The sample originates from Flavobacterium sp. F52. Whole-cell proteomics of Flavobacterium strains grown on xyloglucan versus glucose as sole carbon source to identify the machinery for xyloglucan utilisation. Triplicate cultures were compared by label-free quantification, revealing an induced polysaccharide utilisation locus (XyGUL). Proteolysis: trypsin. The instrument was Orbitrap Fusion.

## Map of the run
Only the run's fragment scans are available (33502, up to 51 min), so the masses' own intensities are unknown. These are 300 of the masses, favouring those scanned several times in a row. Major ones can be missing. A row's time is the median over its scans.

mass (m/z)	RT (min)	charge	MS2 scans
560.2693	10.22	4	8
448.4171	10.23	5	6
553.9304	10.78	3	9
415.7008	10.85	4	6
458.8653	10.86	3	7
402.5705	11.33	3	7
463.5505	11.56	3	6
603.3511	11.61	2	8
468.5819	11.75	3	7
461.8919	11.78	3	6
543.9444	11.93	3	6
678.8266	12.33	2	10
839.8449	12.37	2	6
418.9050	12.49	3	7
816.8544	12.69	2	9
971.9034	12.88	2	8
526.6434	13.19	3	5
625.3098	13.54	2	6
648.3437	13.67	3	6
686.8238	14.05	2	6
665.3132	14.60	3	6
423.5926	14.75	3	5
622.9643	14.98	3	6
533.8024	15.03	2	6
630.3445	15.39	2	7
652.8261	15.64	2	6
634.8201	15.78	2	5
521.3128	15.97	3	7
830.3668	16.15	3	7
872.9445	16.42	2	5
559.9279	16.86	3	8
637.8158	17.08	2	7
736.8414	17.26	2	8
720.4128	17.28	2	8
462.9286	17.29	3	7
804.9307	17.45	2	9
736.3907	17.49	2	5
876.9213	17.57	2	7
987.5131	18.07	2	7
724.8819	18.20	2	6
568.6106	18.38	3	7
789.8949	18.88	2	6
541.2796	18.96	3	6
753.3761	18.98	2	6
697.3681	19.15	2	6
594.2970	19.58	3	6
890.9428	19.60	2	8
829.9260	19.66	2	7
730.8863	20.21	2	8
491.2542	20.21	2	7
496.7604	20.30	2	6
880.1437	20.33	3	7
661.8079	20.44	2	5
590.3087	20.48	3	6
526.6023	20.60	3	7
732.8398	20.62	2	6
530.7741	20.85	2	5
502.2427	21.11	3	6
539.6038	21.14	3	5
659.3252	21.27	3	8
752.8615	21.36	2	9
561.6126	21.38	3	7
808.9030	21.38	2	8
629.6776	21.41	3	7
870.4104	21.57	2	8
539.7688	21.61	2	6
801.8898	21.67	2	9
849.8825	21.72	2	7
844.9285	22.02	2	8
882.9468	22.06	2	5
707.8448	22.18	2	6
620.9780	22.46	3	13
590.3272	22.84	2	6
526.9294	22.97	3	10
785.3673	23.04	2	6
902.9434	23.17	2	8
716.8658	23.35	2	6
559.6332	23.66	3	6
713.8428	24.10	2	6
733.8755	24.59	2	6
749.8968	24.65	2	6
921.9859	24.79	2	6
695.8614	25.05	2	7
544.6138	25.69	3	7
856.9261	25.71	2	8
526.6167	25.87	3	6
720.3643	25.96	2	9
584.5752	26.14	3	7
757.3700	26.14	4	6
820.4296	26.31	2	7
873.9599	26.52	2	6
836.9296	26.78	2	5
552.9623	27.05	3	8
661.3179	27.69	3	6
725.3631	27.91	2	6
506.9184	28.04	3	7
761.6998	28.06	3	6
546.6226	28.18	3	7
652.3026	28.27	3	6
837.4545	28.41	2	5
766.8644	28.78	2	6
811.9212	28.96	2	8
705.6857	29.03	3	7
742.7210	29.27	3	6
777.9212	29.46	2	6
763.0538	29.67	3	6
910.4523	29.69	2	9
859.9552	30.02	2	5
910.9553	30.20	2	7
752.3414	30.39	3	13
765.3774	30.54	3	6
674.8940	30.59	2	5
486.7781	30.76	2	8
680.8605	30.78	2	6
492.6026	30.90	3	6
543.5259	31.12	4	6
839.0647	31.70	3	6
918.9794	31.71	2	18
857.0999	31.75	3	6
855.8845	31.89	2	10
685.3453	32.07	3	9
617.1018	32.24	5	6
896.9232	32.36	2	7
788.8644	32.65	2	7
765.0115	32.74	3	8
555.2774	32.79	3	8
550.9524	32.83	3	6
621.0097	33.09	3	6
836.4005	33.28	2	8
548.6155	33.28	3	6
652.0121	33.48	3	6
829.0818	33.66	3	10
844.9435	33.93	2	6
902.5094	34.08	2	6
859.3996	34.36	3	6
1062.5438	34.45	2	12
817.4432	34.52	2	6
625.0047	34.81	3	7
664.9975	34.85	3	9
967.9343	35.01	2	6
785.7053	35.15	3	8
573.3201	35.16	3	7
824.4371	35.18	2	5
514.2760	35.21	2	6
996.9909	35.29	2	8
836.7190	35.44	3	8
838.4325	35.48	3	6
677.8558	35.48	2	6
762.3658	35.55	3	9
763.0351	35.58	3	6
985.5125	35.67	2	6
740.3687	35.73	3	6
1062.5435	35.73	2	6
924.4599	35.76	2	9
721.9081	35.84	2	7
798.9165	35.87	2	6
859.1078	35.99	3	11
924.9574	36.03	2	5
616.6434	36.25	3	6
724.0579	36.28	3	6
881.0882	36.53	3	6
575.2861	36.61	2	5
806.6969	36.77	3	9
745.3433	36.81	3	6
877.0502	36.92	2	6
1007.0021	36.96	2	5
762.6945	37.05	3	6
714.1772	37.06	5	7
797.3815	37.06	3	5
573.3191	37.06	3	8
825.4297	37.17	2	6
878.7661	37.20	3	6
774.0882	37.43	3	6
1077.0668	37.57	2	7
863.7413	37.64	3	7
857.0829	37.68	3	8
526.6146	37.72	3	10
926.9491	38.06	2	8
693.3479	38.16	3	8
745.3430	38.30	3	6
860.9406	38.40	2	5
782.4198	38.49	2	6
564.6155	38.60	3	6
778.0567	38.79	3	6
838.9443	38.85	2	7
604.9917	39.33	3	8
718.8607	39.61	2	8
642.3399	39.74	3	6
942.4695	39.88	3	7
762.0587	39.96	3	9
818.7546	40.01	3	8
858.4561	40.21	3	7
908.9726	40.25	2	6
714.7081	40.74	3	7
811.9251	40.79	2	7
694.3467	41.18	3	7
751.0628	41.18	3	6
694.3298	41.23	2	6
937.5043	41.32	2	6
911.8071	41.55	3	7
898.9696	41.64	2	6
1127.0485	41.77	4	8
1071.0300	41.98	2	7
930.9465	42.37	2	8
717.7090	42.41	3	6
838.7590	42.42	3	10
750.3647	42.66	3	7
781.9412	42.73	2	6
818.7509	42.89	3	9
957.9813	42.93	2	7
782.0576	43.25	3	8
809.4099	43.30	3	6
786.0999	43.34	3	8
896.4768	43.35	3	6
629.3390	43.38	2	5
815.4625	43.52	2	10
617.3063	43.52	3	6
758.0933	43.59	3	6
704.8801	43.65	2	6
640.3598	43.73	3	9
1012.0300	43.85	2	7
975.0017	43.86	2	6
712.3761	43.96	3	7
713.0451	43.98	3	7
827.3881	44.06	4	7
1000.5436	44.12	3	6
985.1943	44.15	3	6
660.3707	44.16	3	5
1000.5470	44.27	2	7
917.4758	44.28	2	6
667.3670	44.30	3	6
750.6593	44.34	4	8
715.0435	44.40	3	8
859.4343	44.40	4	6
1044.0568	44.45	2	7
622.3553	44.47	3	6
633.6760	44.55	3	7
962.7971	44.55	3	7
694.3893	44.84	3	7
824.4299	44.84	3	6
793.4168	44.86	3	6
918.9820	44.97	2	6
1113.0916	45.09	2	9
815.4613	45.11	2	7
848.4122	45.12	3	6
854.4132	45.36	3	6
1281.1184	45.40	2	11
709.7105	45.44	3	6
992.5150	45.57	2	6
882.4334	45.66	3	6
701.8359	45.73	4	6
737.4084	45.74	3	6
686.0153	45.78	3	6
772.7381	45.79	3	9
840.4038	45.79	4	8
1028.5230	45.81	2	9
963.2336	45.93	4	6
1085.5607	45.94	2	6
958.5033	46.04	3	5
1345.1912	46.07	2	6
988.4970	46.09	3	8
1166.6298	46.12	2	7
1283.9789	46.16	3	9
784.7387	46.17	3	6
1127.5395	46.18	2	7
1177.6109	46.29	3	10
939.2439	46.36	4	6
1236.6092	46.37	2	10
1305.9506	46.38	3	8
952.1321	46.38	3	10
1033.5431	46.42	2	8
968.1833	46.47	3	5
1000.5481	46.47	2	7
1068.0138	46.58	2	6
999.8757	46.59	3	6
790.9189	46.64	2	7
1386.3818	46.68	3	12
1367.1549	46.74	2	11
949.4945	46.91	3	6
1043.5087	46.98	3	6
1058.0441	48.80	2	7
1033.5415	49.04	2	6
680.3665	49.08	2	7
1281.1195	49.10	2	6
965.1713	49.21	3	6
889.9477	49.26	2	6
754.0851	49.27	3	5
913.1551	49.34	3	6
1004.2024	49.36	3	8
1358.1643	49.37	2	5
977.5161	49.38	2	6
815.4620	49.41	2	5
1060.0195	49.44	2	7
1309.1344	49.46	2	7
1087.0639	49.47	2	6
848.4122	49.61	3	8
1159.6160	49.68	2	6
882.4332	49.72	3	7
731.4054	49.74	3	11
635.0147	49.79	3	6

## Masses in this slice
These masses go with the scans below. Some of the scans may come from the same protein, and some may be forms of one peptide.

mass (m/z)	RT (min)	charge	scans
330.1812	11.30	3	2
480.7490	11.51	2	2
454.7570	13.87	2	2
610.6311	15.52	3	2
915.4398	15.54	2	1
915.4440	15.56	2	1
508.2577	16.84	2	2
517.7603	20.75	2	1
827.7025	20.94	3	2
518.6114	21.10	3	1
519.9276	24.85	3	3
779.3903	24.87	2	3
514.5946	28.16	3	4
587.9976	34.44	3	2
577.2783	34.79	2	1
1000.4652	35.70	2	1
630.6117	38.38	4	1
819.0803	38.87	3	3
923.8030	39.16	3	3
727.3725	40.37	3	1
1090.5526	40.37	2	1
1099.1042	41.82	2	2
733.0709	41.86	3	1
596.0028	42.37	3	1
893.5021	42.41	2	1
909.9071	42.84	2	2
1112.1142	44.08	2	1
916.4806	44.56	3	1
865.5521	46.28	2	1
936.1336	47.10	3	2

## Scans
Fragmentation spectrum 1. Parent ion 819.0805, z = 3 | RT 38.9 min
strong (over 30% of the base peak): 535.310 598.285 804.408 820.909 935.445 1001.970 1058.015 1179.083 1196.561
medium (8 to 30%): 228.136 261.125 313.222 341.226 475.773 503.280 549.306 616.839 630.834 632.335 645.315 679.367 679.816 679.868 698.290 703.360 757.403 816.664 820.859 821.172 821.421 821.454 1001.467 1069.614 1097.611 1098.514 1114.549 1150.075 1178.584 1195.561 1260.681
Call: VGAIIERPNFYPYMTAEENLK [99%]
What each peak is: 598.29 -> y10^2, 1058.02 -> y17^2, 804.41 -> y7, 935.45 -> y8, 1196.56 -> y10 isotope, 1001.97 -> y16^2 isotope, 1179.08 -> y20^2 isotope, 1097.61 -> b10, 1195.56 -> y10, 679.82 -> y11^2, 1001.47 -> y16^2, 1260.68 -> b11, 1114.55 -> y18^2, 475.77 -> b9^2, 1098.51 -> y9, 703.36 -> y6, 630.83 -> b11^2, 1178.58 -> y20^2, 679.87 -> b12^2 isotope, 549.31 -> b10^2, 261.13 -> internal-YP, 1069.61 -> a10, 503.28 -> y4, 228.14 -> b3, 679.37 -> b12^2, 1150.08 -> y19^2

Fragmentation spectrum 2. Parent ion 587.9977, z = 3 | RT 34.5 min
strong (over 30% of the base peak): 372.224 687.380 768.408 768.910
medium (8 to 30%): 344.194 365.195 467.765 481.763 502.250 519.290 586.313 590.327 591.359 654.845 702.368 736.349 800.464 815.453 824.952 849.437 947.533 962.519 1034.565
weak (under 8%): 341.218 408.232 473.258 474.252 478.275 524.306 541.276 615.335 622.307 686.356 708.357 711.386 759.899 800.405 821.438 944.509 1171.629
Call: IINIHHSFLPAFPGAK [99%]
Protein: Formyltetrahydrofolate deformylase (purU, A0A444VYK2, Flavobacterium anhuiense)
What each peak is: 687.38 -> y7, 372.22 -> y4, 768.91 -> y14^2 isotope, 768.41 -> y14^2, 824.95 -> y15^2, 519.29 -> y5, 654.85 -> y12^2, 962.52 -> b8, 590.33 -> y6, 344.19 -> y7^2, 586.31 -> y11^2, 1034.57 -> y10, 365.20 -> internal-NIH, 591.36 -> b5, 815.45 -> b7, 800.46 -> y8, 502.25 -> internal-NIHH, 481.76 -> b8^2, 947.53 -> y9, 944.51 -> b8-H2O, 1171.63 -> y11, 478.28 -> internal-INIH, 759.90 -> y14-NH3^2, 541.28 -> internal-PAFPGA, 711.39 -> y13^2, 408.23 -> b7^2, 341.22 -> b3

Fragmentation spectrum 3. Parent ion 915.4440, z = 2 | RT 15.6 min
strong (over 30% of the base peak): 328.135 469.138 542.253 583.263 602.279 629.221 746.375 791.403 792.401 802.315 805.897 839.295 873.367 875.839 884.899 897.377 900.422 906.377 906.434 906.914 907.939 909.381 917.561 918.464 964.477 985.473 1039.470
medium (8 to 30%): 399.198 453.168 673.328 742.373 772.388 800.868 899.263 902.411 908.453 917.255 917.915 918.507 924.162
Call: SSNKLDEAGHPINYER [60%]
What each peak is: 906.91 -> prec-NH3^2, 1039.47 -> b10, 985.47 -> y8, 791.40 -> y6, 906.43 -> prec-H2O^2, 673.33 -> b13-H2O^2, 902.41 -> b9, 399.20 -> b4-H2O

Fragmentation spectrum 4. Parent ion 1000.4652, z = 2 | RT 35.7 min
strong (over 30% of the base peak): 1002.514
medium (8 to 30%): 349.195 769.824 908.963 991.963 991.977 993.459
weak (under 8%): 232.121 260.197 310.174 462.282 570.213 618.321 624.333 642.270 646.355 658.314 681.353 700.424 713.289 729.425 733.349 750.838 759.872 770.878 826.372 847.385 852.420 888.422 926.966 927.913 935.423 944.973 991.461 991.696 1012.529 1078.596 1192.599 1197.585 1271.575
Call: KVENFDSDMNMNIIMAK [90%]
What each peak is: 991.96 -> prec-NH3^2, 769.82 -> b13^2, 349.20 -> y3, 713.29 -> b12^2, 991.46 -> prec-H2O^2, 935.42 -> b8, 826.37 -> b14^2, 927.91 -> y16-NH3^2, 462.28 -> y4, 733.35 -> b6, 618.32 -> b5

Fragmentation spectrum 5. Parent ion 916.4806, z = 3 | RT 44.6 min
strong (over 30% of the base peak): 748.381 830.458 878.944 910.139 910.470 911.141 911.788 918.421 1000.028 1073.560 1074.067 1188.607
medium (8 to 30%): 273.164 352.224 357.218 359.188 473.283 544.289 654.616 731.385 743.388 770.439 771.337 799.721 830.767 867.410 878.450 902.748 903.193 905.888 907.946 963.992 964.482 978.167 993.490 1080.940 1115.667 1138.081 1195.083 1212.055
Call: not identified

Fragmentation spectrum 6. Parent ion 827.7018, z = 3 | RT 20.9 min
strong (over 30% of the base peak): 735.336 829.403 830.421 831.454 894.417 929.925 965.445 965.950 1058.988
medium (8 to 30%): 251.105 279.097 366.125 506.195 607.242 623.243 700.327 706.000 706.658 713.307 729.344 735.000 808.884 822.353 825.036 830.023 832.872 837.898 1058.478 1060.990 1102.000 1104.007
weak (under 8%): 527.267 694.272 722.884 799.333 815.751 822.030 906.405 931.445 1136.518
Call: DYSWAADGGDNPHYKGDLDKEK [60%]
What each peak is: 965.95 -> y18^2 isotope, 965.45 -> y18^2, 929.93 -> y17^2, 735.34 -> y20^3 isotope, 894.42 -> y16^2, 1058.99 -> y19^2 isotope, 623.24 -> b5, 251.11 -> a2, 735.00 -> y20^3, 1058.48 -> y19^2, 1102.00 -> y20^2, 366.13 -> b3, 279.10 -> b2, 822.03 -> prec-NH3^3, 694.27 -> b6

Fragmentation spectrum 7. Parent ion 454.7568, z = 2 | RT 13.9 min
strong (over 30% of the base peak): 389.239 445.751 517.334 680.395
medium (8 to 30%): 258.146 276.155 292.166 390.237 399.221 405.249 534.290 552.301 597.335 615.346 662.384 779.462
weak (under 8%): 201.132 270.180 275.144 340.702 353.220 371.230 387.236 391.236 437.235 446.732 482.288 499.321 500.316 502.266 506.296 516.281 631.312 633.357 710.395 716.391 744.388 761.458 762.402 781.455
Call: EVYKLEK [99%]
Protein: Biopolymer transporter ExbB (BWK62_05210, A0A246GC38, Flavobacterium columnare)
What each peak is: 680.40 -> y5, 445.75 -> prec-H2O^2, 517.33 -> y4, 389.24 -> y3, 292.17 -> internal-YK, 615.35 -> b5-H2O, 405.25 -> internal-YKL, 534.29 -> internal-YKLE, 779.46 -> y6, 276.16 -> y2, 662.38 -> y5-H2O, 258.15 -> y2-H2O, 390.24 -> y6^2, 633.36 -> b5, 371.23 -> y3-H2O, 762.40 -> b6, 744.39 -> b6-H2O, 499.32 -> y4-H2O, 340.70 -> y5^2, 391.24 -> internal-VYK, 502.27 -> b4-H2O, 761.46 -> y6-H2O

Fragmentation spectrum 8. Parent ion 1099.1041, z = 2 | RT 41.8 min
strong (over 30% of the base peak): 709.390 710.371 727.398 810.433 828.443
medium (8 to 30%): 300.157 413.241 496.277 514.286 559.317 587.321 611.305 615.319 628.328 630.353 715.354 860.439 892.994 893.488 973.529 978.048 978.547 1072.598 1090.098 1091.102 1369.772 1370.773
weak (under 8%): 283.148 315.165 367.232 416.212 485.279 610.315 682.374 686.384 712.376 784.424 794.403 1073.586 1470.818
Call: EIGITNVTPTVVLTEAGQNLK [99%]
What each peak is: 727.40 -> b7, 828.44 -> b8, 810.43 -> b8-H2O, 710.37 -> b7-NH3, 709.39 -> b7-H2O, 893.49 -> y17^2 isotope, 860.44 -> y8, 978.55 -> y19^2 isotope, 628.33 -> b6, 892.99 -> y17^2, 413.24 -> b4, 973.53 -> y9, 559.32 -> y5, 514.29 -> b5, 1369.77 -> y13, 496.28 -> b5-H2O, 300.16 -> b3, 1072.60 -> y10, 611.31 -> b6-NH3, 978.05 -> y19^2, 630.35 -> y6, 1090.10 -> prec-H2O^2, 485.28 -> y4-NH3, 416.21 -> internal-TNVT, 610.32 -> b6-H2O, 315.17 -> internal-TNV, 1470.82 -> y14

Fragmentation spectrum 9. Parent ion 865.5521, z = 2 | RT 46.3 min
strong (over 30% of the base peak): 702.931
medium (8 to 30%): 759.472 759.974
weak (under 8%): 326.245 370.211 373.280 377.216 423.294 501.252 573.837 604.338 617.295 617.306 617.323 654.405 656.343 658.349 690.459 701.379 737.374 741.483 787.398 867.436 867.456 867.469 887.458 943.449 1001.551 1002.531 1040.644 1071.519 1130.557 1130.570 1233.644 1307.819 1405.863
Call: VIIPPGIWLTGPIILK [90%]
What each peak is: 702.93 -> y13^2, 759.97 -> y14^2 isotope, 759.47 -> y14^2, 326.25 -> b3, 654.41 -> y12^2, 423.29 -> b4, 741.48 -> y7, 373.28 -> y3, 1040.64 -> y9, 690.46 -> b7

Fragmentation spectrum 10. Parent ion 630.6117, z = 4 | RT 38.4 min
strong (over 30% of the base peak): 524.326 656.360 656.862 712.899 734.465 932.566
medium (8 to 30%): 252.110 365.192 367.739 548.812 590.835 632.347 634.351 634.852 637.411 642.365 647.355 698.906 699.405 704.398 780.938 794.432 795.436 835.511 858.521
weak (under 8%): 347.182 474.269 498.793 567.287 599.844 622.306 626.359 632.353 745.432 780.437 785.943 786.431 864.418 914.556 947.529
Call: HNIPVALLHTTNLYPTPIHLVR [99%]
What each peak is: 734.47 -> y6, 932.57 -> y8, 712.90 -> b13^2, 656.86 -> b12^2 isotope, 656.36 -> b12^2, 524.33 -> y4, 365.19 -> b3, 252.11 -> b2, 647.36 -> b12-H2O^2, 794.43 -> b14^2, 835.51 -> y7, 367.74 -> y6^2, 637.41 -> y5, 590.84 -> b11-NH3^2, 548.81 -> b10^2, 704.40 -> b13-NH3^2, 858.52 -> b8, 632.35 -> b6, 626.36 -> prec-NH3^4, 914.56 -> y8-H2O, 745.43 -> b7, 347.18 -> b3-H2O

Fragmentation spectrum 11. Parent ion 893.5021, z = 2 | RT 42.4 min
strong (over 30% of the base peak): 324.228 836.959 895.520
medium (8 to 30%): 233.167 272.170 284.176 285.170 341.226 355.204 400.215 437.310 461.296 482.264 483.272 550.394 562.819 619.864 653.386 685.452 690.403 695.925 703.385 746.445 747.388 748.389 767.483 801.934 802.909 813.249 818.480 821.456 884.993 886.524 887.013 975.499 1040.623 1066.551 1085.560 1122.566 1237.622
Call: IPLLINFIDEDEKVK [99%]
What each peak is: 836.96 -> y14^2, 324.23 -> b3, 884.99 -> prec-NH3^2, 437.31 -> b4, 550.39 -> b5, 1122.57 -> y9, 747.39 -> y6, 975.50 -> y8

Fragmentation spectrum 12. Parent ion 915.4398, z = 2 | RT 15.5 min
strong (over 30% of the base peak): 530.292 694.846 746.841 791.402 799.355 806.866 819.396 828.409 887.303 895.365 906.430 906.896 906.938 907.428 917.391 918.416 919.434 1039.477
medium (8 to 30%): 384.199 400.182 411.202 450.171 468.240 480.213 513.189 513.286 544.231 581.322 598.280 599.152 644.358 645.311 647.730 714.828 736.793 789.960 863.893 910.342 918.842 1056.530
Call: SSNKLDEAGHPINYER [90%]
What each peak is: 791.40 -> y6, 828.41 -> y14^2, 530.29 -> b5, 1039.48 -> b10, 906.94 -> prec-H2O^2 isotope, 906.43 -> prec-H2O^2, 400.18 -> b4-NH3

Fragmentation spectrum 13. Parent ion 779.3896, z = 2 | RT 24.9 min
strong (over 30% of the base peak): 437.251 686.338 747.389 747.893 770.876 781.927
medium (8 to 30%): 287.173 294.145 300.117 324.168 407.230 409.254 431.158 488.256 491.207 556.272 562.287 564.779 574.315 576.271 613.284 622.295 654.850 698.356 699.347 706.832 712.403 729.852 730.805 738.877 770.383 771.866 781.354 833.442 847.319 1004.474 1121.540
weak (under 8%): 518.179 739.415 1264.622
Call: VSHIHSVEDFIM[Oxidation]K [99%]
Protein: Formyltetrahydrofolate deformylase (purU, A0A444VYK2, Flavobacterium anhuiense)
What each peak is: 747.89 -> prec-CH4SO^2 isotope, 747.39 -> prec-CH4SO^2, 686.34 -> y11^2, 437.25 -> b4, 770.88 -> prec-NH3^2, 781.35 -> y6-NH3, 324.17 -> b3, 770.38 -> prec-H2O^2, 409.25 -> a4, 294.15 -> y2, 729.85 -> y12^2, 1121.54 -> y9, 407.23 -> y3, 574.32 -> b5, 1004.47 -> b9, 576.27 -> b10^2, 1264.62 -> b11

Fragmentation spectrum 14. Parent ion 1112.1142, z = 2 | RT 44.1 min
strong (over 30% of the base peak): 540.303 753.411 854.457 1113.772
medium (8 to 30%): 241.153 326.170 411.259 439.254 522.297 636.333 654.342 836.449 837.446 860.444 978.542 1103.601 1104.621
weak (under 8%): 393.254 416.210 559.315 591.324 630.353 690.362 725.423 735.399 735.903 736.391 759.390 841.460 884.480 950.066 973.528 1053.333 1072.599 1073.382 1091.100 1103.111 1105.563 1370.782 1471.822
Against scan 8, the neutral mass is about 26.02 Da heavier. Recurring here: scan 8's y5, y6, y8, y9 and y10. Moved by the same mass: scan 8's b3 to 326.17, b4 to 439.25, b5 to 540.30, b6 to 654.34, b7 to 753.41.
Call: [Delta:H(2)C(2)]-EIGITNVTPTVVLTEAGQNLK [90%]
What each peak is: 753.41 -> b7, 854.46 -> b8, 540.30 -> b5, 439.25 -> b4, 326.17 -> b3, 654.34 -> b6, 1103.60 -> prec-NH3^2, 522.30 -> b5-H2O, 411.26 -> a4, 636.33 -> b6-H2O, 860.44 -> y8, 241.15 -> a2, 836.45 -> b8-H2O, 559.32 -> y5, 735.90 -> y14^2, 973.53 -> y9, 1072.60 -> y10, 884.48 -> y17-NH3^2, 736.39 -> b7-NH3, 735.40 -> b7-H2O, 630.35 -> y6, 759.39 -> y7, 416.21 -> internal-TNVT, 1103.11 -> prec-H2O^2

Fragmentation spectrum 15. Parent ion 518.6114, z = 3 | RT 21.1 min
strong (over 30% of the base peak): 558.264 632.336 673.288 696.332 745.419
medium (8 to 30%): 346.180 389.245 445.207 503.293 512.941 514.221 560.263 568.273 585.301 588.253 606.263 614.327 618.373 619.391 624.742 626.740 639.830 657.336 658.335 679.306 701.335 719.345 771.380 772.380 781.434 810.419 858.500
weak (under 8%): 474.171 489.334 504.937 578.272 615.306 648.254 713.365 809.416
Call: KFYEQILENNKK [65%] / KFYEQLLENNKK [20%]
These differ only by I and L, which have the same mass.
Protein: Carbonic anhydrase 2 (NU08_0361, A0A444W505, Flavobacterium anhuiense)
What each peak is, taking the likeliest candidate: 745.42 -> y6, 632.34 -> y5, 696.33 -> b5, 679.31 -> b5-NH3, 512.94 -> prec-NH3^3, 568.27 -> b4, 503.29 -> y4, 639.83 -> y10^2, 614.33 -> y5-H2O, 858.50 -> y7, 389.25 -> y3, 809.42 -> b6, 615.31 -> y5-NH3, 713.37 -> y11^2

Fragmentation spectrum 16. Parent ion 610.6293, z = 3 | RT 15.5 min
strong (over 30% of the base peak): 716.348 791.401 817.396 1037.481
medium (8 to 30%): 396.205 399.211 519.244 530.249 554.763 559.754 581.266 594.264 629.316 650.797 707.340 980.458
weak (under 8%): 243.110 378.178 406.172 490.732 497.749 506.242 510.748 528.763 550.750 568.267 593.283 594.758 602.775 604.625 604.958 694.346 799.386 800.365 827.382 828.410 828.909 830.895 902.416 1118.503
Call: SSNKLDEAGHPINYER [99%]
What each peak is: 791.40 -> y6, 707.34 -> y12^2, 581.27 -> y4, 396.21 -> y6^2, 650.80 -> y11^2, 604.96 -> prec-NH3^3, 604.63 -> prec-H2O^3, 694.35 -> y5, 902.42 -> b9, 593.28 -> y10^2, 828.91 -> y14^2 isotope, 828.41 -> y14^2, 528.76 -> y9^2, 827.38 -> b8-H2O

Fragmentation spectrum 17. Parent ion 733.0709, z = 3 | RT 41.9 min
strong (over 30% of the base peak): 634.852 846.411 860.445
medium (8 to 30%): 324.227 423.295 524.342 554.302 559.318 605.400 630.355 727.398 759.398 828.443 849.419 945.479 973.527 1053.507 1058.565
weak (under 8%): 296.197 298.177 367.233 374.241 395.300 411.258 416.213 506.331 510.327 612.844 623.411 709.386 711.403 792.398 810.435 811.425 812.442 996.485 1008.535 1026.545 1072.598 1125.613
Same neutral mass as scan 8, at another charge and at about the same time. The peaks in common include that scan's b7, b8, y5, y6, y8, y9 and y10.
Call: EIGITNVTPTVVLTEAGQNLK [99%]
What each peak is: 860.45 -> y8, 630.36 -> y6, 759.40 -> y7, 559.32 -> y5, 973.53 -> y9, 828.44 -> b8, 727.40 -> b7, 1072.60 -> y10, 810.44 -> b8-H2O, 709.39 -> b7-H2O, 1008.54 -> b10-H2O, 298.18 -> internal-VTP, 811.43 -> b8-NH3, 1125.61 -> b11, 416.21 -> internal-TNVT, 1026.55 -> b10, 374.24 -> y3, 510.33 -> internal-PTVVL
Another precursor seems to contribute: ISLVGFGSWSVSAR (2+, m/z 733.39): 792.40 -> y7, 849.42 -> y8, 996.49 -> y9, 1053.51 -> y10

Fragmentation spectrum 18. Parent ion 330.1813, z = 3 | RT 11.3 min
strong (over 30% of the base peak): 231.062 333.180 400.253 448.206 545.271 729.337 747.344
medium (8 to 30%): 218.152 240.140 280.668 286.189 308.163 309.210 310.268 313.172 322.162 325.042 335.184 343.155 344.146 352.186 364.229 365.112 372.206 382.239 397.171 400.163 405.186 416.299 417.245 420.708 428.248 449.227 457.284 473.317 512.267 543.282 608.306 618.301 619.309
Call: IKEGIDDAK [99%]
What each peak is: 400.25 -> a4, 333.18 -> y3, 747.34 -> y7, 729.34 -> y7-H2O, 448.21 -> y4, 218.15 -> y2, 543.28 -> y5-H2O, 618.30 -> y6, 344.15 -> internal-IDD, 428.25 -> b4

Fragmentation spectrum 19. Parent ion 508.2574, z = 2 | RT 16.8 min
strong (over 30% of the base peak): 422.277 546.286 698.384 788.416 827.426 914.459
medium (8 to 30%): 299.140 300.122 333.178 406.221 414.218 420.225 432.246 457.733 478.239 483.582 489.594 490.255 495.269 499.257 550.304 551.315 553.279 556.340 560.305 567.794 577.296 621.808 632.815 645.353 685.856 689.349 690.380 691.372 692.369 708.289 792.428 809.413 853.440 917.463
Call: TSEFEFKK [99%]
What each peak is: 827.43 -> y6, 698.38 -> y5, 914.46 -> y7, 422.28 -> y3, 551.32 -> y4, 457.73 -> y7^2, 499.26 -> prec-H2O^2, 414.22 -> y6^2, 809.41 -> y6-H2O

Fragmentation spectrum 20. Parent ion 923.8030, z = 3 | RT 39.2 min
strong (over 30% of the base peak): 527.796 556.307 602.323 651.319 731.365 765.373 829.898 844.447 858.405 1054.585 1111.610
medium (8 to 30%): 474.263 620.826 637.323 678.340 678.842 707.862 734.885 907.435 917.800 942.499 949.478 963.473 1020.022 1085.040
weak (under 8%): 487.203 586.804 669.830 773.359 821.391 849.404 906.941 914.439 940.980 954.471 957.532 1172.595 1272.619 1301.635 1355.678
Call: IIGATSHYVTEELDEGPIIEQDIAR [99%]
Protein: Formyltetrahydrofolate deformylase (purU, A0A444VYK2, Flavobacterium anhuiense)
What each peak is: 527.80 -> y9^2, 731.37 -> y6, 556.31 -> y10^2, 844.45 -> y7, 1054.59 -> y9, 858.41 -> b16^2, 765.37 -> b14^2, 829.90 -> b15^2, 1111.61 -> y10, 651.32 -> b12^2, 602.32 -> y5, 707.86 -> b13^2, 963.47 -> b18^2, 942.50 -> b9, 620.83 -> y11^2, 1020.02 -> b19^2, 678.84 -> y12^2 isotope, 917.80 -> prec-H2O^3, 678.34 -> y12^2, 474.26 -> y4, 734.89 -> y13^2, 907.44 -> b17^2 isotope, 849.40 -> b16-H2O^2, 906.94 -> b17^2, 1172.60 -> b11, 1301.64 -> b12, 1355.68 -> y12, 954.47 -> b18-H2O^2, 957.53 -> y8, 669.83 -> y12-NH3^2, 914.44 -> y16^2, 487.20 -> internal-EELD, 586.80 -> b11^2

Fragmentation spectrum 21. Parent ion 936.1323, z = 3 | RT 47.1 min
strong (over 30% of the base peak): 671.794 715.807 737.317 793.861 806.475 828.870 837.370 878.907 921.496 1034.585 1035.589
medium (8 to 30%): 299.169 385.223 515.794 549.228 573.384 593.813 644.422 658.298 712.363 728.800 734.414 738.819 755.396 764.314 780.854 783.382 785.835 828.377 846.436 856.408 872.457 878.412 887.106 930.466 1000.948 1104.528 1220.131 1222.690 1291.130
Call: NIANM[Oxidation]VVHSDMNMLSVLDYAVNVLK [40%] / NIANMVVHSDM[Oxidation]NMLSVLDYAVNVLK [40%] / NIANMVVHSDMNM[Oxidation]LSVLDYAVNVLK [5%]
The fragments leave the site open.
Protein: Carbonic anhydrase 2 (NU08_0361, A0A444W505, Flavobacterium anhuiense)
What each peak is, taking the likeliest candidate: 737.32 -> b13^2, 1035.59 -> y9 isotope, 671.79 -> b12^2, 828.87 -> b15-NH3^2, 921.50 -> y8, 1034.59 -> y9, 837.37 -> b15^2, 793.86 -> b14^2, 806.48 -> y7, 878.41 -> b8-NH3, 930.47 -> prec-NH3^3, 1000.95 -> b18^2, 846.44 -> y15-H2O^2, 828.38 -> b15-H2O^2, 299.17 -> b3, 728.80 -> b13-NH3^2

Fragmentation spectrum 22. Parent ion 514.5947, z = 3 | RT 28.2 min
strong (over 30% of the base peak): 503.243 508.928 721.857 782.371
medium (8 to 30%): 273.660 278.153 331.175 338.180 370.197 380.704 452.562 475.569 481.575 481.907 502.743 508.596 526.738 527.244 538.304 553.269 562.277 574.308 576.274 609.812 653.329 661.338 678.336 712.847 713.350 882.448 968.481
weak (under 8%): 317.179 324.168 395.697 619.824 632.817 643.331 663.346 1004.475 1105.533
Against scan 13, this peptide measures about 16.00 Da lighter. The peaks in common include that scan's b3, b5, b9 and b10^2. Moved by the same mass, divided by the ion's charge: that scan's y9 to 1105.53, y11^2 to 678.34, y12^2 to 721.86.
Call: VSHIHSVEDFIMK [99%]
Protein: Formyltetrahydrofolate deformylase (purU, A0A444VYK2, Flavobacterium anhuiense)
What each peak is: 721.86 -> y12^2, 782.37 -> y6, 508.93 -> prec-NH3^3, 678.34 -> y11^2, 502.74 -> b9^2, 452.56 -> y11^3, 481.91 -> y12^3 isotope, 481.58 -> y12^3, 553.27 -> y9^2, 574.31 -> b5, 713.35 -> y12-NH3^2, 576.27 -> b10^2, 538.30 -> y4, 609.81 -> y10^2, 712.85 -> y12-H2O^2, 661.34 -> b6, 508.60 -> prec-H2O^3, 653.33 -> y5, 331.18 -> b6^2, 338.18 -> internal-SHI, 968.48 -> y8, 278.15 -> y2, 380.70 -> b7^2, 1105.53 -> y9, 324.17 -> b3, 1004.48 -> b9, 643.33 -> b6-H2O, 632.82 -> b11^2

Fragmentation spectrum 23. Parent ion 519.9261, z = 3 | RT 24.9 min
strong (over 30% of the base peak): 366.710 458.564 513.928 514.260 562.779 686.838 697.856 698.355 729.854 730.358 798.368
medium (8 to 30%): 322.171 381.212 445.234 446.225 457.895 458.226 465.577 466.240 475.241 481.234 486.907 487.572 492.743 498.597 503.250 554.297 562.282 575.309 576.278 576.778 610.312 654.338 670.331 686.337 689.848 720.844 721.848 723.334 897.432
The same neutral mass as scan 13, at another charge and at about the same time. Recurring here: that scan's b10^2, y11^2 and y12^2.
Call: VSHIHSVEDFIM[Oxidation]K [99%]
Protein: Formyltetrahydrofolate deformylase (purU, A0A444VYK2, Flavobacterium anhuiense)
What each peak is: 730.36 -> y12^2 isotope, 729.85 -> y12^2, 514.26 -> prec-NH3^3, 798.37 -> y6, 698.36 -> y12-CH4SO^2 isotope, 697.86 -> y12-CH4SO^2, 513.93 -> prec-H2O^3, 554.30 -> y4, 576.78 -> b10^2 isotope, 498.60 -> prec-CH4SO^3, 486.91 -> y12^3, 686.34 -> y11^2, 576.28 -> b10^2, 654.34 -> y11-CH4SO^2, 475.24 -> internal-SHIH, 458.23 -> y11^3 isotope, 720.84 -> y12-H2O^2, 492.74 -> y8^2, 897.43 -> y7, 445.23 -> b8^2, 457.90 -> y11^3, 322.17 -> b6-H2O^2

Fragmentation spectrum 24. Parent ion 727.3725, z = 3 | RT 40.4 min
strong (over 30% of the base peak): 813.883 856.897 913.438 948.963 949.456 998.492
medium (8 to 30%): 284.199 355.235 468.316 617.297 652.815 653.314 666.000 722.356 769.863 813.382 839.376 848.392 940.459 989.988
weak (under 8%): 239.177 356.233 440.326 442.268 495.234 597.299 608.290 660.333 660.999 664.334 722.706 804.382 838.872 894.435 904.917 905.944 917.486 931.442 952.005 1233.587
Call: AIVALSSSFAPFHSVENFEK [90%]
What each peak is: 856.90 -> y15^2, 949.46 -> y17^2 isotope, 913.44 -> y16^2, 998.49 -> y18^2, 948.96 -> y17^2, 813.88 -> y14^2 isotope, 617.30 -> y10^2, 813.38 -> y14^2, 355.24 -> b4, 284.20 -> b3, 769.86 -> y13^2, 666.00 -> y18^3, 468.32 -> b5, 653.31 -> y11^2 isotope, 652.82 -> y11^2, 848.39 -> y15-NH3^2, 989.99 -> y18-NH3^2, 495.23 -> y8^2, 804.38 -> y14-H2O^2, 608.29 -> y10-H2O^2, 1233.59 -> y10

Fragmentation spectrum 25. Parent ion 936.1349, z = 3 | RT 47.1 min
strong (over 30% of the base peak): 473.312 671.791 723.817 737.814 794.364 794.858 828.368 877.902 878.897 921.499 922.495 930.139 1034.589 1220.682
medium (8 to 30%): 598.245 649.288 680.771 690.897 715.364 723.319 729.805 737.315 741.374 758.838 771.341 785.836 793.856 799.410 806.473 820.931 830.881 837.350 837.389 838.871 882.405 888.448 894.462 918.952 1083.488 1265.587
Call: NIANMVVHSDM[Oxidation]NMLSVLDYAVNVLK [45%] / NIANM[Oxidation]VVHSDMNMLSVLDYAVNVLK [35%] / NIANMVVHSDMNM[Oxidation]LSVLDYAVNVLK [10%]
The fragments leave the site open.
Protein: Carbonic anhydrase 2 (NU08_0361, A0A444W505, Flavobacterium anhuiense)
What each peak is, taking the likeliest candidate: 828.37 -> b15-H2O^2, 671.79 -> b12^2, 930.14 -> prec-H2O^3, 922.50 -> y8 isotope, 1034.59 -> y9, 921.50 -> y8, 877.90 -> b16-H2O^2, 737.81 -> b13^2 isotope, 473.31 -> y4, 1220.68 -> y11, 794.36 -> b14^2 isotope, 737.32 -> b13^2, 806.47 -> y7, 1265.59 -> b23-NH3^2, 793.86 -> b14^2

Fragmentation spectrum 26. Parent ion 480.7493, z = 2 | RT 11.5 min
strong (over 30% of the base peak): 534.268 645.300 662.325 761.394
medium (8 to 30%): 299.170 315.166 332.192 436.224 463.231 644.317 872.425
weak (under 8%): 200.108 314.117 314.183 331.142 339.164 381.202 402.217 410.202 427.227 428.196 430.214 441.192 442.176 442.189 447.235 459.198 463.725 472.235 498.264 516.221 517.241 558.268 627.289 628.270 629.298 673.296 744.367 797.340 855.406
Call: AQVQAMQGK [99%]
What each peak is: 761.39 -> y7, 662.33 -> y6, 534.27 -> y5, 645.30 -> y6-NH3, 463.23 -> y4, 872.43 -> y8-NH3, 332.19 -> y3, 315.17 -> y3-NH3, 299.17 -> b3, 410.20 -> b4-NH3, 744.37 -> y7-NH3, 314.18 -> y3-H2O, 459.20 -> internal-QAMQ, 517.24 -> y5-NH3, 331.14 -> internal-QAM, 427.23 -> b4, 629.30 -> b6, 498.26 -> b5, 381.20 -> y7^2, 472.24 -> prec-NH3^2

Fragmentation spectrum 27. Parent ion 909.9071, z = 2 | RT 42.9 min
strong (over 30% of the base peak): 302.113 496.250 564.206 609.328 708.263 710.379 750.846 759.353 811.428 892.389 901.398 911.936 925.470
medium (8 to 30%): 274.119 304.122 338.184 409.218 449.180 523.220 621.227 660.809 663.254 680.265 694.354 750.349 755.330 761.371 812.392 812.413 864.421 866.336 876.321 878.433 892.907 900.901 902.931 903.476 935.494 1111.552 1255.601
Call: DWFDGSWNTTLSAYR [99%]
What each peak is: 759.35 -> y13^2, 302.11 -> b2, 496.25 -> y4, 811.43 -> y7, 925.47 -> y8, 901.40 -> prec-NH3^2, 708.26 -> b6, 710.38 -> y6, 750.85 -> y13-NH3^2, 609.33 -> y5, 564.21 -> b4, 900.90 -> prec-H2O^2, 1111.55 -> y9, 274.12 -> a2, 449.18 -> b3, 680.27 -> a6, 338.18 -> y2, 876.32 -> b7-H2O, 409.22 -> y3, 621.23 -> b5, 750.35 -> y13-H2O^2, 1255.60 -> y11

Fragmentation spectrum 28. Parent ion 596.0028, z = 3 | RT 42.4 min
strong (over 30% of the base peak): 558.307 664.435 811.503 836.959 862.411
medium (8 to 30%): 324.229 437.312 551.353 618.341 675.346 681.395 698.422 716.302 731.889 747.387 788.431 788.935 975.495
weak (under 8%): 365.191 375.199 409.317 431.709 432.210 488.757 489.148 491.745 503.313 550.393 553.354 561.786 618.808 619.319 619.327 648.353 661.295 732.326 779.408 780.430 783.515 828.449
Same neutral mass as scan 11, at another charge and at about the same time. Recurring here: that scan's b3, b4, b5, y6, y8 and y14^2.
Call: IPLLINFIDEDEKVK [99%]
What each peak is: 862.41 -> y7, 558.31 -> y14^3, 811.50 -> b7, 836.96 -> y14^2, 664.44 -> b6, 747.39 -> y6, 551.35 -> internal-PLLIN, 731.89 -> y12^2, 698.42 -> internal-PLLINF, 975.50 -> y8, 324.23 -> b3, 675.35 -> y11^2, 437.31 -> b4, 788.94 -> y13^2 isotope, 788.43 -> y13^2, 618.34 -> y5, 503.31 -> y4, 550.39 -> b5, 618.81 -> y10^2, 365.19 -> y6-H2O^2, 561.79 -> y9^2, 828.45 -> y14-NH3^2, 431.71 -> y7^2, 409.32 -> a4, 375.20 -> internal-INF

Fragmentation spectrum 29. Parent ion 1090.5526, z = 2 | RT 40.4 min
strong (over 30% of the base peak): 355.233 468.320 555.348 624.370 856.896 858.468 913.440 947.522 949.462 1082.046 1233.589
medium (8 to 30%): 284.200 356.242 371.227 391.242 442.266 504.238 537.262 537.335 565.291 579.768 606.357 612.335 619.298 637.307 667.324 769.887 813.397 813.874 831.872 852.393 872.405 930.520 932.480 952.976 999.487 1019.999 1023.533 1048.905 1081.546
The same neutral mass as scan 24, in a different charge state and at about the same time. Recurring here: that scan's b3, b4, b5, y10, y14^2, y15^2 and y16^2.
Call: AIVALSSSFAPFHSVENFEK [90%]
What each peak is: 355.23 -> b4, 1082.05 -> prec-NH3^2, 468.32 -> b5, 555.35 -> b6, 913.44 -> y16^2, 624.37 -> b7-H2O, 856.90 -> y15^2, 858.47 -> b9-H2O, 1233.59 -> y10, 947.52 -> b10, 952.98 -> b18^2, 852.39 -> y7, 813.40 -> y14^2, 537.34 -> b6-H2O, 284.20 -> b3, 537.26 -> y4, 371.23 -> internal-VALS, 1081.55 -> prec-H2O^2

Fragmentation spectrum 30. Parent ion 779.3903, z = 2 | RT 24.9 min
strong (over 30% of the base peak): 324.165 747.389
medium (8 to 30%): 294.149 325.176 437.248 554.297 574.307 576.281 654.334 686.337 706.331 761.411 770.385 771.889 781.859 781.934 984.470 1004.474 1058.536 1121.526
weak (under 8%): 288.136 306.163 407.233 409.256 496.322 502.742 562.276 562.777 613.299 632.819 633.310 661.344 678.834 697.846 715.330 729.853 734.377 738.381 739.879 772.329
Same precursor as scan 13 and at about the same time. Shared peaks include scan 13's b5, b9, b10^2, y2, y3, y9, y11^2 and y12^2.
Call: VSHIHSVEDFIM[Oxidation]K [99%]
Protein: Formyltetrahydrofolate deformylase (purU, A0A444VYK2, Flavobacterium anhuiense)
What each peak is: 747.39 -> prec-CH4SO^2, 324.17 -> b3, 437.25 -> b4, 770.39 -> prec-H2O^2, 686.34 -> y11^2, 1121.53 -> y9, 574.31 -> b5, 984.47 -> y8, 706.33 -> b12^2, 654.33 -> y11-CH4SO^2, 294.15 -> y2, 576.28 -> b10^2, 554.30 -> y4, 1004.47 -> b9, 502.74 -> b9^2, 407.23 -> y3, 632.82 -> b11^2, 661.34 -> b6, 729.85 -> y12^2, 409.26 -> a4

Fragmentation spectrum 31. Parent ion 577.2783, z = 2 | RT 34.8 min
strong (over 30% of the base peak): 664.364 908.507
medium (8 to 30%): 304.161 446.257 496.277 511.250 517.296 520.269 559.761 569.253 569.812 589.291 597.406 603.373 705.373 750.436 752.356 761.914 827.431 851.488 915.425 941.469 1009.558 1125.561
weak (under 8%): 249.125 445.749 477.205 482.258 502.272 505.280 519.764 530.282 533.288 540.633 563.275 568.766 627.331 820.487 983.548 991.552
Call: DPNYFADLAK [99%]
Protein: Carbonic anhydrase 2 (NU08_0361, A0A444W505, Flavobacterium anhuiense)
What each peak is: 664.36 -> y6, 827.43 -> y7, 517.30 -> y5, 511.25 -> y9-NH3^2, 941.47 -> y8, 446.26 -> y4, 568.77 -> prec-NH3^2, 519.76 -> y9^2

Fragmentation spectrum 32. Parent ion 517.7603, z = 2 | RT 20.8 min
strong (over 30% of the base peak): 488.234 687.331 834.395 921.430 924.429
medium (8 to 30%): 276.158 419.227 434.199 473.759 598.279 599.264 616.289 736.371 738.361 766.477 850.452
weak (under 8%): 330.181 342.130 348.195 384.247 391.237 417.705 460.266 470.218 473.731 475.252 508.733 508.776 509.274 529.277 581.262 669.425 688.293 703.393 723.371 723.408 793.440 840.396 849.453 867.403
Call: LSFAQPDEK [99%]
What each peak is: 488.23 -> y4, 921.43 -> y8, 834.40 -> y7, 687.33 -> y6, 599.26 -> y5-NH3, 616.29 -> y5, 598.28 -> y5-H2O, 276.16 -> y2, 419.23 -> b4, 470.22 -> y4-H2O, 348.20 -> b3, 417.71 -> y7^2, 330.18 -> b3-H2O, 342.13 -> internal-PDE, 529.28 -> b5-H2O

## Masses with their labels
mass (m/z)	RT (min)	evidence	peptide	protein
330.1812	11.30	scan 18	IKEGIDDAK	-
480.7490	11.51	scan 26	AQVQAMQGK	-
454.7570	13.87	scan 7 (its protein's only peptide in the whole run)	EVYKLEK	Biopolymer transporter ExbB (A0A246GC38) (rests on one peptide)
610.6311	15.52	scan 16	SSNKLDEAGHPINYER	-
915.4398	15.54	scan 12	SSNKLDEAGHPINYER	-
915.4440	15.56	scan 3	SSNKLDEAGHPINYER (uncertain)	-
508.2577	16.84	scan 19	TSEFEFKK	-
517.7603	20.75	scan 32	LSFAQPDEK	-
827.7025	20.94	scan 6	DYSWAADGGDNPHYKGDLDKEK (uncertain)	-
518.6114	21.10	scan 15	KFYEQILENNKK (I or L uncertain)	Carbonic anhydrase 2 (A0A444W505)
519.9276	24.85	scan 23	VSHIHSVEDFIM[Oxidation]K	purU
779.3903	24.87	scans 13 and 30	VSHIHSVEDFIM[Oxidation]K	purU
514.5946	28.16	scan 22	VSHIHSVEDFIMK	purU
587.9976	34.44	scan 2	IINIHHSFLPAFPGAK	purU
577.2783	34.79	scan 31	DPNYFADLAK	Carbonic anhydrase 2 (A0A444W505)
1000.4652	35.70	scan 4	KVENFDSDMNMNIIMAK	-
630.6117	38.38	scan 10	HNIPVALLHTTNLYPTPIHLVR	-
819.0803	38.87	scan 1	VGAIIERPNFYPYMTAEENLK	-
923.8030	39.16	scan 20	IIGATSHYVTEELDEGPIIEQDIAR	purU
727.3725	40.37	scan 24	AIVALSSSFAPFHSVENFEK	-
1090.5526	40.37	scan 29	AIVALSSSFAPFHSVENFEK	-
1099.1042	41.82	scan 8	EIGITNVTPTVVLTEAGQNLK	-
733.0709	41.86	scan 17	EIGITNVTPTVVLTEAGQNLK	-
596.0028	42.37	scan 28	IPLLINFIDEDEKVK	-
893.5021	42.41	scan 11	IPLLINFIDEDEKVK	-
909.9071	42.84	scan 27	DWFDGSWNTTLSAYR	-
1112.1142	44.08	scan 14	[Delta:H(2)C(2)]-EIGITNVTPTVVLTEAGQNLK	-
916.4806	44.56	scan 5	not assigned	-
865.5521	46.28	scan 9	VIIPPGIWLTGPIILK	-
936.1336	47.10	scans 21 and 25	NIANMVVHSDM[Oxidation]NMLSVLDYAVNVLK (site uncertain)	Carbonic anhydrase 2 (A0A444W505)

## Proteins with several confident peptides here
- Scans 2, 13, 20, 22, 23 and 30: 3 peptides of Formyltetrahydrofolate deformylase (purU, A0A444VYK2, Flavobacterium anhuiense). These scans cover residues 188-203 and 215-252 of its 284 residues.
- Scans 15, 21, 25 and 31: 3 peptides of Carbonic anhydrase 2 (NU08_0361, A0A444W505, Flavobacterium anhuiense). These scans cover residues 3-14, 23-32 and 66-90 of its 211 residues.